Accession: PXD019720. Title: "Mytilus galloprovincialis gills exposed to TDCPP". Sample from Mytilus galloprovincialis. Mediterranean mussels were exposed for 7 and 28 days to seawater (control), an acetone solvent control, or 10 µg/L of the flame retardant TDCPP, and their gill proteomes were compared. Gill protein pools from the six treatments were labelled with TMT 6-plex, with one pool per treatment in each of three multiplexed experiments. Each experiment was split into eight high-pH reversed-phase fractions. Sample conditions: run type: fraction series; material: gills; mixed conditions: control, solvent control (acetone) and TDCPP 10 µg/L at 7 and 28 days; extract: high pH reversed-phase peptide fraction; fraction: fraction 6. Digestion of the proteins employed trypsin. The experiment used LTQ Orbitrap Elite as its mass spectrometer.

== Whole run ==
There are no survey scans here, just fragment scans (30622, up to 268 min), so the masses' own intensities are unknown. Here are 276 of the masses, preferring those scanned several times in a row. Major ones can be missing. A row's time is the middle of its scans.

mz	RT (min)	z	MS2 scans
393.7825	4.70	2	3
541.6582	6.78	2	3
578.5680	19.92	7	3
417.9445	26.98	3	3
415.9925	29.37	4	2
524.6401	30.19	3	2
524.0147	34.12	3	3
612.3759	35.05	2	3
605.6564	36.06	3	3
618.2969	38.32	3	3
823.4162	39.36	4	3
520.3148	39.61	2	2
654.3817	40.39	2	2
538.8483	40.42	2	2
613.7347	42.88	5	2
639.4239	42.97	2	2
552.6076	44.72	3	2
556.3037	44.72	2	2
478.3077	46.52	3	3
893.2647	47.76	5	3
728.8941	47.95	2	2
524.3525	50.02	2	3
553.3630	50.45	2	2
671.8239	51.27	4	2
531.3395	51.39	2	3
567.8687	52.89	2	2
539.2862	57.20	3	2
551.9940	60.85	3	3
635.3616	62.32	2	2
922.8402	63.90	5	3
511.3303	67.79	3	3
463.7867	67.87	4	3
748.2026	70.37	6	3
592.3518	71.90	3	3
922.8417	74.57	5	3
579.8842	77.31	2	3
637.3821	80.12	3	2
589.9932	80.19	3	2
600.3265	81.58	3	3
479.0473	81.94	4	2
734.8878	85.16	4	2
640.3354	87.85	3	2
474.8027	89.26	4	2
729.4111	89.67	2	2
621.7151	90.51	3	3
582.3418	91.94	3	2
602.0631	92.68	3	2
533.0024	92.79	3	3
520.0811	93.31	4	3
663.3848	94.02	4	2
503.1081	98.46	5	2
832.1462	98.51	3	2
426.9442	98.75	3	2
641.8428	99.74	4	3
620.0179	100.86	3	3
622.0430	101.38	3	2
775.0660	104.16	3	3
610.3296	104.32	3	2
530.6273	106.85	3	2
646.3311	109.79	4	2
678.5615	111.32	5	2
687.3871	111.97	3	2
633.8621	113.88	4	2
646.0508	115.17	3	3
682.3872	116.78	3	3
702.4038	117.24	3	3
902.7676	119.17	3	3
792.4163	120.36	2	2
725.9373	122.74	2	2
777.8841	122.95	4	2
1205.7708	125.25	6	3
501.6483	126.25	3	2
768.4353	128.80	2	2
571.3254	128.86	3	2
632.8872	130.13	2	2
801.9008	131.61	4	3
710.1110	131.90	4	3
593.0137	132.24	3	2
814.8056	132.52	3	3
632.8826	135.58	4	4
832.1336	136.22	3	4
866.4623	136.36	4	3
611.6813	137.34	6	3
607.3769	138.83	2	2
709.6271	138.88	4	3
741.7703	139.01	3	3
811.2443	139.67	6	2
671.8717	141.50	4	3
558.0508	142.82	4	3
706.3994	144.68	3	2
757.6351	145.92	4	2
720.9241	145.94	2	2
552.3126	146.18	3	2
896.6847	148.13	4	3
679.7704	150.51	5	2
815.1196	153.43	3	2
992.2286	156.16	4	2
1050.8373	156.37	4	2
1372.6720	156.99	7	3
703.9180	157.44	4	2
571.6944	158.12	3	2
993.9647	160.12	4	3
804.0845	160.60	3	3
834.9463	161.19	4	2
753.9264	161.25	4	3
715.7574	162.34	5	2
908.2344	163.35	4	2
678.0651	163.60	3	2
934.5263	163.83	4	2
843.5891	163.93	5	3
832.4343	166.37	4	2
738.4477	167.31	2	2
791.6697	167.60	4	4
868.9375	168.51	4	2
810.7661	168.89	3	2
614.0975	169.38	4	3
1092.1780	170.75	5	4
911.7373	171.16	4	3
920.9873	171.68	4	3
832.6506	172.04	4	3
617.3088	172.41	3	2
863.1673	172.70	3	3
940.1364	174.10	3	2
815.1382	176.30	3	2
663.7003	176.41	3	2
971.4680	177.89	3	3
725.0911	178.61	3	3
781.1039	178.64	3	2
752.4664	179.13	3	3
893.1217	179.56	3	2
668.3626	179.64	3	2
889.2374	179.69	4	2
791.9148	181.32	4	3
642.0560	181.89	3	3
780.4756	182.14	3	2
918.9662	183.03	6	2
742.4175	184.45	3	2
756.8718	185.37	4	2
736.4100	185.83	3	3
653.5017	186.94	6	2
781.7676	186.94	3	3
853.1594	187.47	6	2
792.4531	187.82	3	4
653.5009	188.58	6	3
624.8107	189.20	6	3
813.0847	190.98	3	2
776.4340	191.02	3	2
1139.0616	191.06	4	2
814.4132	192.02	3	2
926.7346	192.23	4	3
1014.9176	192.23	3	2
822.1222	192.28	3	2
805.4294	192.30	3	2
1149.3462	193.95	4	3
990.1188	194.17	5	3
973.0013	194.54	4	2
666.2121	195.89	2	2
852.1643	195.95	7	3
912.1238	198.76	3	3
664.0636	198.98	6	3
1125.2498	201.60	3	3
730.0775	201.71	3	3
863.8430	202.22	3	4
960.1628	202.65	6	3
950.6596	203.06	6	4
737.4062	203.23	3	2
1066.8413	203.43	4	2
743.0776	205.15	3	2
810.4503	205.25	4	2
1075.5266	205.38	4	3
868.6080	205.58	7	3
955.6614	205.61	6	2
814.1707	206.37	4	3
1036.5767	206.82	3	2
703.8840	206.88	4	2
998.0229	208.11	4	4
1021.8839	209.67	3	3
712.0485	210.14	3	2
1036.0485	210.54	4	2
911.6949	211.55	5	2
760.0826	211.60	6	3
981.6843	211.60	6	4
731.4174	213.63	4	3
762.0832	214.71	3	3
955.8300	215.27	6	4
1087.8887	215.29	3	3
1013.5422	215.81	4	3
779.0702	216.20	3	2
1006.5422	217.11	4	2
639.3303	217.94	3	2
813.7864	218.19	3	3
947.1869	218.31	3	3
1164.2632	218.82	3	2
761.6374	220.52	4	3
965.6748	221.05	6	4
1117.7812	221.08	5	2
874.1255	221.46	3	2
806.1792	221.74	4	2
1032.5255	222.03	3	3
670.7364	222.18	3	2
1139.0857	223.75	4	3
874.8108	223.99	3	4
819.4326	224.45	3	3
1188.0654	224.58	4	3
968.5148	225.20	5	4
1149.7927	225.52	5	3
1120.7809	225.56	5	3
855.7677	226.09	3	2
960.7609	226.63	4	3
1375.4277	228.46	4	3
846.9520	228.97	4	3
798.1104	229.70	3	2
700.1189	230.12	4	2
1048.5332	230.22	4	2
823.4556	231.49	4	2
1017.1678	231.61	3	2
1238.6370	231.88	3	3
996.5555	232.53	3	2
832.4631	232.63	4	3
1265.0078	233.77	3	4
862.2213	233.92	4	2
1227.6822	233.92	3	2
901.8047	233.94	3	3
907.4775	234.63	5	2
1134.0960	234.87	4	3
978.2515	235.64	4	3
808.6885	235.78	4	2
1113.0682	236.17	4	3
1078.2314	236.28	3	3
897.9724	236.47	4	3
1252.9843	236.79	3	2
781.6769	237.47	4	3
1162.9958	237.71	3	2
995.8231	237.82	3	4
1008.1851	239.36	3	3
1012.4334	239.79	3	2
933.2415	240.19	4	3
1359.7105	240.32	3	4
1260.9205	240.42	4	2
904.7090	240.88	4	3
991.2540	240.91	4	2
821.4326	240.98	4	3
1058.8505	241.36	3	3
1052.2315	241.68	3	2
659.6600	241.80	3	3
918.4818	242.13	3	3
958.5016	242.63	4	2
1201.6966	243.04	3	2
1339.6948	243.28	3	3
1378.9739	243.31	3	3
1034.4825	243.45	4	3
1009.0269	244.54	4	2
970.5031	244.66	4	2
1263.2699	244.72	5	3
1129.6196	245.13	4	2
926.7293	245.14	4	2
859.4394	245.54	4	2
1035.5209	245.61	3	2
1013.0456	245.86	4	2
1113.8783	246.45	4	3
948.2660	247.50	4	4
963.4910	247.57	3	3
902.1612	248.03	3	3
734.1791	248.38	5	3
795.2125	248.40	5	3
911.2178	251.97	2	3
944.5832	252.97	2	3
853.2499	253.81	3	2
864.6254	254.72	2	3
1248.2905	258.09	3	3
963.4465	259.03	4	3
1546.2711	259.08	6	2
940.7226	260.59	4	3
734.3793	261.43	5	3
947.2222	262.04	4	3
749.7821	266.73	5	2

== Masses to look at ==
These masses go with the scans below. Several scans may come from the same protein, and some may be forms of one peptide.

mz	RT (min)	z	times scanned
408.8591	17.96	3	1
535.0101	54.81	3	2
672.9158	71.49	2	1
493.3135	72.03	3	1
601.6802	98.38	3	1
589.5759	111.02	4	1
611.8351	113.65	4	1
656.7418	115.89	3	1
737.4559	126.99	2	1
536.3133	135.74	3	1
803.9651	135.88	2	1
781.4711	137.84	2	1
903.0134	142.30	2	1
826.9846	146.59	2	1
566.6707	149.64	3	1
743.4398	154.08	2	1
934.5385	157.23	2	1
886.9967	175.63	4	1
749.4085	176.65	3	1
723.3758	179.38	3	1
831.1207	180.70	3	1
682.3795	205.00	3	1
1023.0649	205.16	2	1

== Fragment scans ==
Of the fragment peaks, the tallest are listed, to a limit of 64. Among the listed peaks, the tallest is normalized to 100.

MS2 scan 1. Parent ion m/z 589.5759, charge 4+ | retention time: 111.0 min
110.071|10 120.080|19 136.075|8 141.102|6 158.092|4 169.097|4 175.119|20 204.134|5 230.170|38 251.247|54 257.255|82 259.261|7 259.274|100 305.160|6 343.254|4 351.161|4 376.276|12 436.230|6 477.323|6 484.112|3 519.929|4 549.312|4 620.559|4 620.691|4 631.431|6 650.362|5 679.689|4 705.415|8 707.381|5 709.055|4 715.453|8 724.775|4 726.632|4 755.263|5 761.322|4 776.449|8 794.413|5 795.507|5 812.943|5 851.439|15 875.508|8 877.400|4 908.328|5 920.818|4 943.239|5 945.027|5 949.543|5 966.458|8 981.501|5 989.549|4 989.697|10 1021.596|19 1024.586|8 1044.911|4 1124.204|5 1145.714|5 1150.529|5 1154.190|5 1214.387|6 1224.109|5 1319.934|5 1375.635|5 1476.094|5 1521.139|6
Matches:
#1 (tmt)-K(tmt)AFLEADRDGSGTLNFR (90%)
Annotation:
imm. F: 120.080
y(1)-NH3: 158.092
y(1): 175.119
tag ion: 230.170
y(2)-NH3: 305.160
y(3): 436.230
y(4): 549.312
y(5): 650.362
y(6): 707.381
y(7): 794.413
y(8): 851.439
y(9): 966.458

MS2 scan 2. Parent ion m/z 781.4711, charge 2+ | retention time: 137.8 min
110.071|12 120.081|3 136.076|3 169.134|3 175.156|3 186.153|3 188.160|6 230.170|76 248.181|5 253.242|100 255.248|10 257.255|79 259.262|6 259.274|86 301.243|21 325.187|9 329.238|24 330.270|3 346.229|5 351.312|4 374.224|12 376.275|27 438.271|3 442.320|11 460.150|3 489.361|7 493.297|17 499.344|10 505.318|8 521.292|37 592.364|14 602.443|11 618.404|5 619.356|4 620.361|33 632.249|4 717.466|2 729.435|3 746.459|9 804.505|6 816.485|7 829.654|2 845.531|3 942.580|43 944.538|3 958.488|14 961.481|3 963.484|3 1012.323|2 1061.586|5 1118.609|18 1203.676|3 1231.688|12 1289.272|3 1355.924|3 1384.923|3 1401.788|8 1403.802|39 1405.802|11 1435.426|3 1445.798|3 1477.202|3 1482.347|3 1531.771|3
Matches:
#1 (tmt)-GSFVPVQLEK(tmt) (99%)
Annotation:
imm. F: 120.081
tag ion: 230.170
int. PVQ: 325.187
a(2): 346.229
b(2): 374.224
y(1): 376.275
int. PVQL: 438.271
a(3): 493.297
y(2): 505.318
b(3): 521.292
a(4): 592.364
y(3): 618.404
b(4): 620.361
y(4)-NH3: 729.435
y(4): 746.459
b(6): 816.485
y(5): 845.531
y(6): 942.580
b(7): 944.538

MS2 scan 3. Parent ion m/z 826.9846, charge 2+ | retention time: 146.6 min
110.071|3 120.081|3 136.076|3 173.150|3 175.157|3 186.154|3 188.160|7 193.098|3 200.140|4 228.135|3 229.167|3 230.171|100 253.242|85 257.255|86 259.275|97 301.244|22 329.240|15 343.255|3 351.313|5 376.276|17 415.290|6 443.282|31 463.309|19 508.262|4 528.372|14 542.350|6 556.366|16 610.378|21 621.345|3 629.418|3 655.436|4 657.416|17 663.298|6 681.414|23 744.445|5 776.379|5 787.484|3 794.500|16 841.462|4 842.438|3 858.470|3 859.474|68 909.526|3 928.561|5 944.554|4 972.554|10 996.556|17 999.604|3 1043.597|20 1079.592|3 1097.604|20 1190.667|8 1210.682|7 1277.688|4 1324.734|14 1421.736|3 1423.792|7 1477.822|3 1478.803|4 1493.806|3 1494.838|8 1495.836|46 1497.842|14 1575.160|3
Matches:
#1 (tmt)-VNLTSDIAFSK(tmt) (99%)
Annotation:
imm. F: 120.081
int. NL-CO: 200.140
int. NL: 228.135
tag ion: 230.171
a(1): 301.244
b(1): 329.240
y(1): 376.276
a(2): 415.290
b(2): 443.282
y(2): 463.309
a(3): 528.372
b(3): 556.366
y(3): 610.378
a(4): 629.418
b(4): 657.416
y(4): 681.414
b(5): 744.445
y(5): 794.500
b(6)-H2O: 841.462
b(6): 859.474
y(6): 909.526
b(7): 972.554
y(7): 996.556
b(8): 1043.597
y(8)-H2O: 1079.592
y(8): 1097.604
b(9): 1190.667
y(9): 1210.682
b(10): 1277.688
y(10): 1324.734

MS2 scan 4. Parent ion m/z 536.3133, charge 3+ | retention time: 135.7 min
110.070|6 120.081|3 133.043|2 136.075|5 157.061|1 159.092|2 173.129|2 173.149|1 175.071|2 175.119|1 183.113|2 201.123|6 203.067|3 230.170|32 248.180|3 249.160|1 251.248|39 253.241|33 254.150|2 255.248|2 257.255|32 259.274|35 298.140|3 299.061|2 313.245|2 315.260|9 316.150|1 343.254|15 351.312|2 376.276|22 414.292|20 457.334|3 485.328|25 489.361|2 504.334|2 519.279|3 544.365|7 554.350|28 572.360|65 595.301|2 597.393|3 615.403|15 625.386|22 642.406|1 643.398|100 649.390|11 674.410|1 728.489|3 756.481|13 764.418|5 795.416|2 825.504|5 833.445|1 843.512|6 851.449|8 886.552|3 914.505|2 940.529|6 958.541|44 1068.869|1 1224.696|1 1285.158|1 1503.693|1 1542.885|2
Matches:
#1 (tmt)-IAASALSDIC(cam)K(tmt) (99%)
Annotation:
imm. C(cam): 133.043
int. LS-CO: 173.129
int. SD-CO: 175.071
int. LS-H2O: 183.113
int. LS: 201.123
int. SD: 203.067
tag ion: 230.170
int. LSD-H2O: 298.140
a(1): 315.260
int. LSD: 316.150
b(1): 343.254
y(1): 376.276
b(2): 414.292
a(3): 457.334
b(3): 485.328
y(2)-NH3: 519.279
a(4): 544.365
b(4)-H2O: 554.350
b(4): 572.360
a(5): 615.403
b(5)-H2O: 625.386
b(5): 643.398
y(3): 649.390
a(6): 728.489
b(6): 756.481
y(4): 764.418
b(7)-H2O: 825.504
y(5)-H2O: 833.445
b(7): 843.512
y(5): 851.449
b(8)-H2O: 940.529
b(8): 958.541

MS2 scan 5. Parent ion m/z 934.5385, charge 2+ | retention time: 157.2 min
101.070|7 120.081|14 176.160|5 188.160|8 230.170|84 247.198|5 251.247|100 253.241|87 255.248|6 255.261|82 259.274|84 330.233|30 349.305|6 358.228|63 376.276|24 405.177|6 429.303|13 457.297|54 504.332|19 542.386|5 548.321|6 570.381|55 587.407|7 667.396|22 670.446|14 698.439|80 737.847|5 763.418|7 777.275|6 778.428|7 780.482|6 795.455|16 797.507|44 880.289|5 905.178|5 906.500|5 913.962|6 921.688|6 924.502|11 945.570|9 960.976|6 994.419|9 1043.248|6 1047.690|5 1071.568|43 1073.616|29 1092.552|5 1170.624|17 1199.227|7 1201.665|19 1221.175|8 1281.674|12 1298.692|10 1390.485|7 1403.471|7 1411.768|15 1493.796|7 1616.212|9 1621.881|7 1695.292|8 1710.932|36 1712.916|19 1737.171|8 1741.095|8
Matches:
#1 (tmt)-QVLQVFEQYQK(tmt) (99%)
Annotation:
imm. Q: 101.070
imm. F: 120.081
tag ion: 230.170
a(1): 330.233
b(1): 358.228
y(1): 376.276
int. FEQ: 405.177
a(2): 429.303
b(2): 457.297
y(2): 504.332
a(3): 542.386
b(3): 570.381
y(3): 667.396
a(4): 670.446
b(4): 698.439
y(4)-NH3: 778.428
b(5)-NH3: 780.482
y(4): 795.455
b(5): 797.507
y(5): 924.502
y(6): 1071.568
b(7): 1073.616
y(7): 1170.624
b(8): 1201.665
y(8)-NH3: 1281.674
y(8): 1298.692
y(9): 1411.768

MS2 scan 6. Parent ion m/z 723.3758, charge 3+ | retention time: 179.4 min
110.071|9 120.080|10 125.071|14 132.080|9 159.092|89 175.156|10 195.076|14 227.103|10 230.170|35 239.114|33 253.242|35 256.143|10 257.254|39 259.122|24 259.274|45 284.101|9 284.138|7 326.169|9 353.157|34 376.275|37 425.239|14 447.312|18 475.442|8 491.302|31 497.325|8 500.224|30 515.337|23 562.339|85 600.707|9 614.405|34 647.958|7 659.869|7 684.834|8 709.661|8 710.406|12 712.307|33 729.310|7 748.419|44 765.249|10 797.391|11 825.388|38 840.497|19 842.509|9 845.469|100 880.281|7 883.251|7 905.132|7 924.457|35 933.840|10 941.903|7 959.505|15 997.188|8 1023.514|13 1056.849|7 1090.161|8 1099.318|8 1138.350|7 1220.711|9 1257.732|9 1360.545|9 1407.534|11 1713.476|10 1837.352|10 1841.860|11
Matches:
#1 THNFPDIVVWNPWADK(tmt) (99%)
Annotation:
imm. H: 110.071
imm. F: 120.080
imm. W: 159.092
tag ion: 230.170
b(2): 239.114
int. PW-CO: 256.143
int. PW: 284.138
int. PDI: 326.169
b(3): 353.157
y(1): 376.275
int. PDIV: 425.239
y(2): 491.302
b(4): 500.224
y(3): 562.339
b(6): 712.307
y(4): 748.419
a(7): 797.391
b(7): 825.388
y(5): 845.469
b(8): 924.457
y(6): 959.505
b(9): 1023.514

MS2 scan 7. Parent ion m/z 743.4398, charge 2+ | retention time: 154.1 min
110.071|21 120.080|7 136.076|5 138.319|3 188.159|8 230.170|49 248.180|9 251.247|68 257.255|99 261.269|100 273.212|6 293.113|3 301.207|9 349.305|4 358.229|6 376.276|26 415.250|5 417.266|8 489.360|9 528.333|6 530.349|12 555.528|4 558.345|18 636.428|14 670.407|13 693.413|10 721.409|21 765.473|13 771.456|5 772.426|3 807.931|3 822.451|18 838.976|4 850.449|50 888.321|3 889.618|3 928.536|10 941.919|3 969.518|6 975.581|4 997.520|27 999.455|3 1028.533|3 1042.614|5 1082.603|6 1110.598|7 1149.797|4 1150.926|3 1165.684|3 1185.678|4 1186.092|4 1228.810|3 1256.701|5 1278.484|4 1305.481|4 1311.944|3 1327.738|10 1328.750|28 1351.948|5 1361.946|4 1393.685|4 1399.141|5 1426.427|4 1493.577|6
Matches:
#1 (tmt)-AGSLYEFIK(tmt) (99%)
Annotation:
imm. F: 120.080
imm. Y: 136.076
tag ion: 230.170
a(1): 273.212
b(1): 301.207
b(2): 358.229
y(1): 376.276
a(3): 417.266
y(2): 489.360
a(4): 530.349
b(4): 558.345
y(3): 636.428
a(5): 693.413
b(5): 721.409
y(4): 765.473
a(6): 822.451
b(6): 850.449
y(5): 928.536
b(7): 997.520
a(8): 1082.603
b(8): 1110.598
y(8): 1185.678

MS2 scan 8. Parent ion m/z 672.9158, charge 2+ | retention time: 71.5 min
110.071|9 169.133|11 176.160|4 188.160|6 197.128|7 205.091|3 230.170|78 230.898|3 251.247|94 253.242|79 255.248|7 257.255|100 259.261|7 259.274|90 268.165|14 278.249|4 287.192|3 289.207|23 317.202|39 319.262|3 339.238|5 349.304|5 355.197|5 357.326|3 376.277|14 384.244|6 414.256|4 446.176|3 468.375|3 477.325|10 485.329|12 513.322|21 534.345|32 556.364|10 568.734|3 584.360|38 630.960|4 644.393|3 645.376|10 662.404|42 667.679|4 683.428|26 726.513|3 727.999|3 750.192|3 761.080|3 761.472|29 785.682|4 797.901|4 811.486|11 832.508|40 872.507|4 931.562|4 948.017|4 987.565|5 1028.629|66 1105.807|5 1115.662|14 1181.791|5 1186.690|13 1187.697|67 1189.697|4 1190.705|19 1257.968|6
Matches:
#1 (tmt)-SPVAVQGTK(tmt) (99%)
Annotation:
tag ion: 230.170
int. PVA: 268.165
a(1): 289.207
b(1): 317.202
y(1): 376.277
b(2): 414.256
y(2): 477.325
a(3): 485.329
b(3): 513.322
y(3): 534.345
a(4): 556.364
b(4): 584.360
y(4)-H2O: 644.393
y(4)-NH3: 645.376
y(4): 662.404
b(5): 683.428
y(5): 761.472
b(6): 811.486
y(6): 832.508
y(8): 1028.629

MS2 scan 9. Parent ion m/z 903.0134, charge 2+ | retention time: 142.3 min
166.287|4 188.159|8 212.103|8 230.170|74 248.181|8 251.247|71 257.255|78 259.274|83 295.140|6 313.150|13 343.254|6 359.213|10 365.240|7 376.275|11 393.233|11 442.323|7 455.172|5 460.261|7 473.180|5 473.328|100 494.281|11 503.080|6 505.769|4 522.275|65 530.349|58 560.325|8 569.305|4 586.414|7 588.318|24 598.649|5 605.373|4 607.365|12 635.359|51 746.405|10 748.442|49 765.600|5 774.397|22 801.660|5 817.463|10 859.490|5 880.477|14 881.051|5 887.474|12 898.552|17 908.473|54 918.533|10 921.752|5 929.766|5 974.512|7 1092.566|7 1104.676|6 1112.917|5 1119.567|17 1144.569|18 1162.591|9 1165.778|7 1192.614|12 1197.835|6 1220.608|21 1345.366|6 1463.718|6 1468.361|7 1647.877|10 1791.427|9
Matches:
#1 (tmt)-ETQWLSSTIPGK(tmt) (95%)
Annotation:
tag ion: 230.170
b(1): 359.213
y(1): 376.275
b(2): 460.261
y(3): 530.349
a(3): 560.325
b(3): 588.318
a(4): 746.405
b(4): 774.397
a(5): 859.490
b(5): 887.474
b(6): 974.512
b(8): 1162.591
Further peaks fit a co-eluting peptide: (tmt)-YEILC(cam)PNTIPK(tmt) (2+, m/z 903.52): y(2) 473.328, b(2) 522.275, y(3) 586.414, b(3) 635.359, b(4) 748.442, y(6) 898.552, b(5) 908.473, b(7) 1119.567, b(8) 1220.608

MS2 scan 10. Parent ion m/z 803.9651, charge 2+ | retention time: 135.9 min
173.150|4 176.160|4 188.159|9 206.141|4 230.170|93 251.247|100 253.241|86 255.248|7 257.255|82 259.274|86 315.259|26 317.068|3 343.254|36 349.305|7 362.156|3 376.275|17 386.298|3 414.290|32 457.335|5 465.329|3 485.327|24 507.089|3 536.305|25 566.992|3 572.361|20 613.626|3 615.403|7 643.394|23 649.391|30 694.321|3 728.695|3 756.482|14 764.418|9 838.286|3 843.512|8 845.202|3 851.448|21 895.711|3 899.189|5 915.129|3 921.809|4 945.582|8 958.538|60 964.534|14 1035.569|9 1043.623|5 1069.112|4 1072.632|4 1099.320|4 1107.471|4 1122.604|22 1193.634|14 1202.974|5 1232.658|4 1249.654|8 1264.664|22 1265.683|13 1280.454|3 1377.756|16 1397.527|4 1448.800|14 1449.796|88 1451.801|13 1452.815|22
The same neutral mass as scan 4, at another charge and at about the same time. Recurring here: that scan's b(5), b(6), b(7), b(8), y(1), y(3), y(4) and y(5).
Matches:
#1 (tmt)-IAASALSDIC(cam)K(tmt) (99%)
Annotation:
tag ion: 230.170
a(1): 315.259
b(1): 343.254
y(1): 376.275
a(2): 386.298
b(2): 414.290
a(3): 457.335
b(3): 485.327
y(2): 536.305
b(4): 572.361
a(5): 615.403
b(5): 643.394
y(3): 649.391
b(6): 756.482
y(4): 764.418
b(7): 843.512
y(5): 851.448
b(8): 958.538
y(6): 964.534
y(7): 1035.569
y(8): 1122.604
y(9): 1193.634
y(10): 1264.664

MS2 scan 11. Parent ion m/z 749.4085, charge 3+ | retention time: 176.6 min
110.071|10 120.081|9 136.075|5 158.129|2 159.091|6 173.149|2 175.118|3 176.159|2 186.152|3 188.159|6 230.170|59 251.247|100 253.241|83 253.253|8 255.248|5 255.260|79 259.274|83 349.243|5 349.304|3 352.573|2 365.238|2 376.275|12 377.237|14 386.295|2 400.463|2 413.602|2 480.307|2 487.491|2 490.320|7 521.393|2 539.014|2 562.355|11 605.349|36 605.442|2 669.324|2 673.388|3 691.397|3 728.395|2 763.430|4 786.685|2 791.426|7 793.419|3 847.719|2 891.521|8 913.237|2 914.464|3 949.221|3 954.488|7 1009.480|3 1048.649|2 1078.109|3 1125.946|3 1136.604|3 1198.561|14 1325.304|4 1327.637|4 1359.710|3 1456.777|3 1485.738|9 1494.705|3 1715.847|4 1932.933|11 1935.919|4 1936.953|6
Matches:
#1 (tmt)-FLDWYEDK(tmt)EWK(tmt) (99%)
Annotation:
imm. F: 120.081
imm. Y: 136.075
imm. W: 159.091
tag ion: 230.170
a(1): 349.243
y(1): 376.275
b(1): 377.237
b(2): 490.320
y(2): 562.355
b(3): 605.349
y(3)-H2O: 673.388
y(3): 691.397
y(7)²⁺: 728.395
a(4): 763.430
b(4): 791.426
b(5): 954.488
y(4): 1048.649
b(7): 1198.561

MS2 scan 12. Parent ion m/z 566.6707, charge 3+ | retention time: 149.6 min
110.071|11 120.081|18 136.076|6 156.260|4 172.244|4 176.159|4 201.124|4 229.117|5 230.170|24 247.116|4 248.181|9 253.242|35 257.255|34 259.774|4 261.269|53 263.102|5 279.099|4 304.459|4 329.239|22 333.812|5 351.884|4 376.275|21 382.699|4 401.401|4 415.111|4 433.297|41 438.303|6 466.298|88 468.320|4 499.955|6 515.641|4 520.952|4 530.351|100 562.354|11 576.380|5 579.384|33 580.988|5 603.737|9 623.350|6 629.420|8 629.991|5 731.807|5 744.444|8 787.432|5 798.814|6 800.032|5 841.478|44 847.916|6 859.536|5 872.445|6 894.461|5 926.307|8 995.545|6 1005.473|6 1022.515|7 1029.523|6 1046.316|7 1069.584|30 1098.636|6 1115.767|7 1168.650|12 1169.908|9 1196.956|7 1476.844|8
Matches:
#1 (tmt)-VHLFDIDVPGK(tmt) (99%)
Annotation:
imm. H: 110.071
imm. F: 120.081
int. DI-CO: 201.124
int. DI: 229.117
tag ion: 230.170
int. FD: 263.102
b(1): 329.239
y(1): 376.275
y(2): 433.297
a(2): 438.303
b(2): 466.298
y(3): 530.351
b(3): 579.384
y(4): 629.420
y(5): 744.444
b(5): 841.478
b(7): 1069.584
b(8): 1168.650

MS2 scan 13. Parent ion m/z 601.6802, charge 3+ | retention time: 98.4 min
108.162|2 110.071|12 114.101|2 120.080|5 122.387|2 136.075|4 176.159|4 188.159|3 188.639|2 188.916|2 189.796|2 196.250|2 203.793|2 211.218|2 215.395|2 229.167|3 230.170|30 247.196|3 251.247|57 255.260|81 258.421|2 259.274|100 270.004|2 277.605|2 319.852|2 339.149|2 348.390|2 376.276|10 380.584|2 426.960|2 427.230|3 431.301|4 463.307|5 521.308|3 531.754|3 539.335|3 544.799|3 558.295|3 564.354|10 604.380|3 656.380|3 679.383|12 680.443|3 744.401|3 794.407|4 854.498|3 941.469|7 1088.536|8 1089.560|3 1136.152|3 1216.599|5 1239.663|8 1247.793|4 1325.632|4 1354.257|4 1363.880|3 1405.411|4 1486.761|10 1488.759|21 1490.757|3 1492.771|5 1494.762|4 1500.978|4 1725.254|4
Matches:
#1 (tmt)-K(tmt)QFFDDTSK(tmt) (90%)
Annotation:
imm. F: 120.080
y(1)²⁺: 188.639
tag ion: 230.170
y(1): 376.276
y(2): 463.307
y(3): 564.354
y(4): 679.383
y(5): 794.407
y(6): 941.469
y(7): 1088.536
y(8): 1216.599
b(6): 1239.663

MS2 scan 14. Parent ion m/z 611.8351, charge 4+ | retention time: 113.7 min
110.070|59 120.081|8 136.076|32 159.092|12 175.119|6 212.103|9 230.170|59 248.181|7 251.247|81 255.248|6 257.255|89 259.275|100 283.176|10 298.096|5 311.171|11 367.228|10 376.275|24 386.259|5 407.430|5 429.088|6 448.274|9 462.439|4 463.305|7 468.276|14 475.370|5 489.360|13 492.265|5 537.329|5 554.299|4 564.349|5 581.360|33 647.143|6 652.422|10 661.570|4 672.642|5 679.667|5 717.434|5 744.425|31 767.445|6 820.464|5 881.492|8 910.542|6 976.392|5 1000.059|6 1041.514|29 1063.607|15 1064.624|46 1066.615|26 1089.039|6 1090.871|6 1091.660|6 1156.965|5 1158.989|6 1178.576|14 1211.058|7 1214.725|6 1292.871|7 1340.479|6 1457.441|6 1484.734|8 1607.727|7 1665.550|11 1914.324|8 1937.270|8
Matches:
#1 (tmt)-HTLYVPGGVIHC(cam)NDYLK(tmt) (99%)
Annotation:
imm. H: 110.070
imm. Y: 136.076
int. PGG: 212.103
tag ion: 230.170
int. VPGG: 311.171
b(1): 367.228
y(1): 376.275
b(2): 468.276
y(2): 489.360
b(3): 581.360
y(3): 652.422
b(4): 744.425
y(4): 767.445
y(5): 881.492
y(6): 1041.514
y(7): 1178.576

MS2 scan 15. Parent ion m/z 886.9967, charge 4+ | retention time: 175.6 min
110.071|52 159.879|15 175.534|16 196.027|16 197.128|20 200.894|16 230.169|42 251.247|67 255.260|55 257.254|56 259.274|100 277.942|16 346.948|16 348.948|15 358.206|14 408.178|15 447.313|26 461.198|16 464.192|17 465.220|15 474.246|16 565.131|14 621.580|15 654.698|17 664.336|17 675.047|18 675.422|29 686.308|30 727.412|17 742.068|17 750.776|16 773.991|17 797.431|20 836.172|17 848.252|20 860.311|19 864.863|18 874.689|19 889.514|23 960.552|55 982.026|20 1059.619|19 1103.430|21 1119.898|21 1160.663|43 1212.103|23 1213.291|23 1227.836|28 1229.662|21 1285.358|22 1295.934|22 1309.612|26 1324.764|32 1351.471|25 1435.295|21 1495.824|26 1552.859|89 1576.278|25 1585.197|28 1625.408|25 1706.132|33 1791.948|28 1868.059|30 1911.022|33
Matches:
#1 (tmt)-K(tmt)YEQGFILDPVVMAPTHTVADVVEAK(tmt) (90%)
Annotation:
imm. H: 110.071
tag ion: 230.169
y(2): 447.313
y(4): 675.422
y(6): 889.514
y(7): 960.552
y(8): 1059.619
y(9): 1160.663
b(7): 1324.764
y(12): 1495.824
b(9): 1552.859

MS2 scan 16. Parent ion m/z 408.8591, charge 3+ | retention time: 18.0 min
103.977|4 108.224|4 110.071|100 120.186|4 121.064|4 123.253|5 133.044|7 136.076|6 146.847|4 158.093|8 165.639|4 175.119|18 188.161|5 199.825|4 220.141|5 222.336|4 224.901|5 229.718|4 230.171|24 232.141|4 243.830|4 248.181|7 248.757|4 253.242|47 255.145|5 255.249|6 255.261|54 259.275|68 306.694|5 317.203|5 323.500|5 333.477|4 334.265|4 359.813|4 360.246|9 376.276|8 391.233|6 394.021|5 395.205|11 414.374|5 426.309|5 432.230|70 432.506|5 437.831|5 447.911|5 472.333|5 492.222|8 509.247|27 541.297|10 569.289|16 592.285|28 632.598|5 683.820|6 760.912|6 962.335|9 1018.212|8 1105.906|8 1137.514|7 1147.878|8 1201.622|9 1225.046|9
Matches:
#1 (tmt)-SDHM(ox)NYGR (99%)
Annotation:
imm. H: 110.071
imm. Y: 136.076
y(1)-NH3: 158.093
y(1): 175.119
tag ion: 230.171
y(2): 232.141
b(1): 317.203
y(3): 395.205
b(2): 432.230
y(4)-NH3: 492.222
y(4): 509.247
a(3): 541.297
b(3): 569.289
y(5)-CH4SO: 592.285

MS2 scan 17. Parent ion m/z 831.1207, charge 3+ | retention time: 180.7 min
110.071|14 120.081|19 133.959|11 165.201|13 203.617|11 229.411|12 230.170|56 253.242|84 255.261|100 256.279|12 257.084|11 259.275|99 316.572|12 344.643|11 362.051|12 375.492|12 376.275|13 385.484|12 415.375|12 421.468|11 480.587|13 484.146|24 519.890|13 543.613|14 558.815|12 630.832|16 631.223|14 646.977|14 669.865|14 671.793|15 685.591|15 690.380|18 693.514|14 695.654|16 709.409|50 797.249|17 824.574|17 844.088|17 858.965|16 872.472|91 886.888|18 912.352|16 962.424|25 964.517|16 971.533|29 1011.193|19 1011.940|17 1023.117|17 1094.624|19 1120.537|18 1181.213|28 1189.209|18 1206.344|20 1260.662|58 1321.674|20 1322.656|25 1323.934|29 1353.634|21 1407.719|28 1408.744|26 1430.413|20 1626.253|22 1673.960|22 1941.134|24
Matches:
#1 (tmt)-WK(tmt)DADADFIVYGFEK(tmt) (90%)
Annotation:
imm. F: 120.081
tag ion: 230.170
y(1): 376.275
b(7)²⁺: 630.832
y(4): 709.409
y(5): 872.472
y(6): 971.533
b(7): 1260.662
b(8): 1407.719

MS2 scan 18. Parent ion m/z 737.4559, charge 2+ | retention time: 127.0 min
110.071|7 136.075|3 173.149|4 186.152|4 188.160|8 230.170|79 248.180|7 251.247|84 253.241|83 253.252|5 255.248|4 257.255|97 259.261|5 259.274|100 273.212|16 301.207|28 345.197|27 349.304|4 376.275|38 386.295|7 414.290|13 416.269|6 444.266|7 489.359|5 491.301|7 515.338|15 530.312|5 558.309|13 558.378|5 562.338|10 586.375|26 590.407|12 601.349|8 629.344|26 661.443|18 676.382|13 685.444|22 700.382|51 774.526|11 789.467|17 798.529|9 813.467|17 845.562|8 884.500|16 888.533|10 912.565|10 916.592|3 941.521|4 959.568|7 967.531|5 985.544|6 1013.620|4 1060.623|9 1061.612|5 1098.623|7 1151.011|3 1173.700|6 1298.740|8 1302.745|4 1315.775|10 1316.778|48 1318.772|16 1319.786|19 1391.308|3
Matches:
#1 (tmt)-AITAVLNADK(tmt) (99%)
Annotation:
tag ion: 230.170
a(1): 273.212
b(1): 301.207
y(1): 376.275
a(2): 386.295
b(2): 414.290
y(2): 491.301
b(3): 515.338
a(4): 558.378
y(3): 562.338
b(4): 586.375
y(4): 676.382
b(5): 685.444
y(5): 789.467
b(6): 798.529
y(6): 888.533
b(7): 912.565
y(7): 959.568
y(8): 1060.623
b(9): 1098.623
y(9): 1173.700

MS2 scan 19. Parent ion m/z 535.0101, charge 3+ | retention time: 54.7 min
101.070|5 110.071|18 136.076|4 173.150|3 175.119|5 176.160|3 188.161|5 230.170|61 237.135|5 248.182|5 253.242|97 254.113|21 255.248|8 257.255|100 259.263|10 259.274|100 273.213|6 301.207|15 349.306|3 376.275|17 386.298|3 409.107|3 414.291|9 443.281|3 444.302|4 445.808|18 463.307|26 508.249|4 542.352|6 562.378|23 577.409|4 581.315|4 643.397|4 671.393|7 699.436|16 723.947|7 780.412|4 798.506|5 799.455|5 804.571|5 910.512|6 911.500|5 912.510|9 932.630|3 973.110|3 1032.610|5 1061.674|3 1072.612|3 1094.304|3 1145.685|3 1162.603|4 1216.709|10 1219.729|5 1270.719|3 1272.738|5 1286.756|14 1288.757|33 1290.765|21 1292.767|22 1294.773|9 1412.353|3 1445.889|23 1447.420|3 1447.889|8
Matches:
#1 (tmt)-AIQEQAK(tmt)K(tmt) (90%)
Annotation:
imm. Q: 101.070
tag ion: 230.170
a(1): 273.213
b(1): 301.207
y(1): 376.275
a(2): 386.298
b(2): 414.291
b(3): 542.352
y(7)-NH3²⁺: 643.397
b(4): 671.393
b(5): 799.455
y(3): 804.571
y(4): 932.630
y(5): 1061.674

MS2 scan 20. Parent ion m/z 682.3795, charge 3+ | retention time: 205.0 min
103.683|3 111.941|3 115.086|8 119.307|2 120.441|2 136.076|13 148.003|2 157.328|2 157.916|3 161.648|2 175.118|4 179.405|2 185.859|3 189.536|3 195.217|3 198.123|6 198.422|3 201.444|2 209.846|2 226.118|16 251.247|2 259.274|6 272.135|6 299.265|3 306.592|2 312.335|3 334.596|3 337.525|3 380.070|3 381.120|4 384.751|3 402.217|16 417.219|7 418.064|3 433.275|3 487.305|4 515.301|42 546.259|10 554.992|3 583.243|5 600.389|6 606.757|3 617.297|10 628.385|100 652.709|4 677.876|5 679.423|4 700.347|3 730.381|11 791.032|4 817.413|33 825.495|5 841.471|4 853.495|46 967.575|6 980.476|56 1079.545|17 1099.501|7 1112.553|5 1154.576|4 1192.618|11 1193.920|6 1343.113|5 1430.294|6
Matches:
#1 (tmt)-GDILPQLVYSLAEQNR (99%)
Annotation:
imm. Y: 136.076
y(1): 175.118
int. PQ-CO: 198.123
int. PQ: 226.118
y(2)-NH3: 272.135
b(2): 402.217
y(3): 417.219
a(3): 487.305
b(3): 515.301
y(4): 546.259
a(4): 600.389
y(5): 617.297
b(4): 628.385
y(6): 730.381
y(7): 817.413
a(6): 825.495
b(6): 853.495
y(8): 980.476
y(9): 1079.545
y(10): 1192.618

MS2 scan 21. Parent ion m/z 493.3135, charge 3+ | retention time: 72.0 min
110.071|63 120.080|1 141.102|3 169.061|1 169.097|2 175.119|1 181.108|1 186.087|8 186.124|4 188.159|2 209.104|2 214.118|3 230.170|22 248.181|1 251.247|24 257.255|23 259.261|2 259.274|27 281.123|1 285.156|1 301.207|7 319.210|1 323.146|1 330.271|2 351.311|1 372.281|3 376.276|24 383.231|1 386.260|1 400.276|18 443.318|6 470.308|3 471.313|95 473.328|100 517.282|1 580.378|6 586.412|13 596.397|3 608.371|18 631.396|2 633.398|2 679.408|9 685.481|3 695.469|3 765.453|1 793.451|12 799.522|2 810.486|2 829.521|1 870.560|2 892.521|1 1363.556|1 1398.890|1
Matches:
#1 (tmt)-AVAHANVLPK(tmt) (99%)
Annotation:
imm. H: 110.071
int. AH-CO: 181.108
int. AN: 186.087
int. NV-CO: 186.124
int. AH: 209.104
int. NV: 214.118
tag ion: 230.170
int. ANV: 285.156
b(1): 301.207
int. HAN: 323.146
a(2): 372.281
y(1): 376.276
b(2): 400.276
a(3): 443.318
b(3): 471.313
y(2): 473.328
a(4): 580.378
y(3): 586.412
b(4): 608.371
b(5): 679.408
y(4): 685.481
a(6): 765.453
b(6): 793.451
y(5): 799.522
y(6): 870.560
b(7): 892.521

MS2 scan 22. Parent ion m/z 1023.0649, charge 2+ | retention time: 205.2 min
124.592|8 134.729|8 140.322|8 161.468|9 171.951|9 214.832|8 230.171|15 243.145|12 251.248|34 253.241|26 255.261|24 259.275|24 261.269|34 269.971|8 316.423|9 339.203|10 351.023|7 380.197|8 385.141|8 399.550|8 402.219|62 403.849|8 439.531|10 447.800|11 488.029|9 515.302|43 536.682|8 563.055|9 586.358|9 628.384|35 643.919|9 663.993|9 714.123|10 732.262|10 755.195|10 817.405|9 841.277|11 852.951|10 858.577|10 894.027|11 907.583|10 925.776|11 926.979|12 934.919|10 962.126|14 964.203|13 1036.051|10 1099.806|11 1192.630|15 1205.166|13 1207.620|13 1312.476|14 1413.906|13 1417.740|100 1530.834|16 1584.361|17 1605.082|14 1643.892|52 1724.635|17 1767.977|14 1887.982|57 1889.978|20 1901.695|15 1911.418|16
The same neutral mass as scan 20, at another charge and at about the same time. The peaks in common include scan 20's b(2), b(3), b(4), y(7) and y(10).
Matches:
#1 (tmt)-GDILPQLVYSLAEQNR (90%)
Annotation:
tag ion: 230.171
int. LPQ: 339.203
b(2): 402.219
b(3): 515.302
b(4): 628.384
y(7): 817.405
y(10): 1192.630
y(12): 1417.740
y(13): 1530.834
y(14): 1643.892

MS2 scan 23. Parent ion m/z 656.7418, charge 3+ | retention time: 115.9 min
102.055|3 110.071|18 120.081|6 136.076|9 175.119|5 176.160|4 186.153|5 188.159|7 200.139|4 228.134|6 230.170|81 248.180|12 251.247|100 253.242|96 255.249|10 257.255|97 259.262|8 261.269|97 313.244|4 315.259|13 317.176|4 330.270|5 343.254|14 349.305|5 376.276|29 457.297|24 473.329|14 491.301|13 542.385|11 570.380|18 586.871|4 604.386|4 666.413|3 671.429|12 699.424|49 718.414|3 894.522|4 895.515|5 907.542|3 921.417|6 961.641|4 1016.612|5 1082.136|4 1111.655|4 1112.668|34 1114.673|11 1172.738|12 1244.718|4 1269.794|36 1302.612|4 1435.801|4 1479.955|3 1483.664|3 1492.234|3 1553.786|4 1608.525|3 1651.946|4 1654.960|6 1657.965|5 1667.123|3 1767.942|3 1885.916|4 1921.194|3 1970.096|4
Matches:
#1 (tmt)-LNLEPPNK(tmt)IDK(tmt) (99%)
Annotation:
imm. E: 102.055
tag ion: 230.170
a(1): 315.259
b(1): 343.254
y(1): 376.276
b(2): 457.297
y(2): 491.301
a(3): 542.385
b(3): 570.380
y(6)²⁺: 586.871
y(3): 604.386
int. PPNK(tmt): 666.413
a(4): 671.429
b(4): 699.424
int. PPNK(tmt)ID: 894.522
y(4): 961.641
y(6): 1172.738
y(7): 1269.794

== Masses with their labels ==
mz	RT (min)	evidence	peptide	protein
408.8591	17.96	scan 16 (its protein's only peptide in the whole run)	(tmt)-SDHM(ox)NYGR	Uncharacterized protein (A0A8B6G9Y3) (rests on one peptide)
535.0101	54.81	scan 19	(tmt)-AIQEQAK(tmt)K(tmt)	LIM zinc-binding domain-containing protein (A0A8B6GV25)
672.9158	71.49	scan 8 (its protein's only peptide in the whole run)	(tmt)-SPVAVQGTK(tmt)	Delta(3,5)-Delta(2,4)-dienoyl-CoA isomerase, mitochondrial (A0A8B6EPU1) (rests on one peptide)
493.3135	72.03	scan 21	(tmt)-AVAHANVLPK(tmt)	Sperm-associated antigen 6 (A0A8B6GL71)
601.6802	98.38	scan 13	(tmt)-K(tmt)QFFDDTSK(tmt)	a variant or close relative of Switch-associated protein 70 (A0A8B6D610)
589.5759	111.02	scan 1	(tmt)-K(tmt)AFLEADRDGSGTLNFR	Switch-associated protein 70 (A0A8B6D610)
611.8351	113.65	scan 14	(tmt)-HTLYVPGGVIHC(cam)NDYLK(tmt)	Switch-associated protein 70 (A0A8B6D610)
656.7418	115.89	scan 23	(tmt)-LNLEPPNK(tmt)IDK(tmt)	NADH dehydrogenase (Ubiquinone) 1 alpha subcomplex subunit 10 (A0A8B6EMD6)
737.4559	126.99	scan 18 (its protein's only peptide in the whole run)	(tmt)-AITAVLNADK(tmt)	ATP-binding cassette, subfamily F, member 1 (A0A8B6DG79) (rests on one peptide)
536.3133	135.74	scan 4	(tmt)-IAASALSDIC(cam)K(tmt)	Sperm-associated antigen 6 (A0A8B6GL71)
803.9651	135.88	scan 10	(tmt)-IAASALSDIC(cam)K(tmt)	Sperm-associated antigen 6 (A0A8B6GL71)
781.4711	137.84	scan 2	(tmt)-GSFVPVQLEK(tmt)	LIM zinc-binding domain-containing protein (A0A8B6GV25)
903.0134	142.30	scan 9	(tmt)-ETQWLSSTIPGK(tmt)	Switch-associated protein 70 (A0A8B6D610)
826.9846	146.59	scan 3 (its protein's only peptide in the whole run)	(tmt)-VNLTSDIAFSK(tmt)	Large ribosomal subunit protein eL22 (A0A8B6F9E7) (rests on one peptide)
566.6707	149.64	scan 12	(tmt)-VHLFDIDVPGK(tmt)	omega-amidase (A0A8B6EJM8)
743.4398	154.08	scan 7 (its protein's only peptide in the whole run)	(tmt)-AGSLYEFIK(tmt)	Solute carrier family 3 (Neutral and basic amino acid transporter), member 1 (A0A8B6GU17) (rests on one peptide)
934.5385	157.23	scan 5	(tmt)-QVLQVFEQYQK(tmt)	Sperm-associated antigen 6 (A0A8B6GL71)
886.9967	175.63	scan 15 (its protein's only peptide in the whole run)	(tmt)-K(tmt)YEQGFILDPVVMAPTHTVADVVEAK(tmt)	IMP dehydrogenase (A0A8B6CTM6) (rests on one peptide)
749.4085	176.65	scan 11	(tmt)-FLDWYEDK(tmt)EWK(tmt)	NADH dehydrogenase (Ubiquinone) 1 alpha subcomplex subunit 10 (A0A8B6EMD6)
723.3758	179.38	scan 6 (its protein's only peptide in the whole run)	THNFPDIVVWNPWADK(tmt)	glucose-6-phosphate 1-epimerase (A0A8B6ES54) (rests on one peptide)
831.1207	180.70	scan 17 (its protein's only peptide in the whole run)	(tmt)-WK(tmt)DADADFIVYGFEK(tmt)	Protein SSUH2 homolog (A0A8B6GUS4) (rests on one peptide)
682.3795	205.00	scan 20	(tmt)-GDILPQLVYSLAEQNR	Sperm-associated antigen 6 (A0A8B6GL71)
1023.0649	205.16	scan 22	(tmt)-GDILPQLVYSLAEQNR	Sperm-associated antigen 6 (A0A8B6GL71)

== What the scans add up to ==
- Scans 1, 9, 13 and 14: 4 peptides of Switch-associated protein 70 (MGAL_10B036835, A0A8B6D610) or of its close relatives.
- Scans 2 and 19: 2 peptides of LIM zinc-binding domain-containing protein (MGAL_10B005440, A0A8B6GV25). These scans cover residues 570-577 and 615-624 of its 700 residues.
- Scans 4, 5, 10, 20, 21 and 22: 4 peptides of Sperm-associated antigen 6 (MGAL_10B072896, A0A8B6GL71). These scans cover residues 5-15, 82-97, 186-196 and 373-382 of its 507 residues.
- Scans 11 and 23: 2 peptides of NADH dehydrogenase (Ubiquinone) 1 alpha subcomplex subunit 10 (MGAL_10B001464, A0A8B6EMD6). These scans cover residues 306-316 and 319-329 of its 408 residues.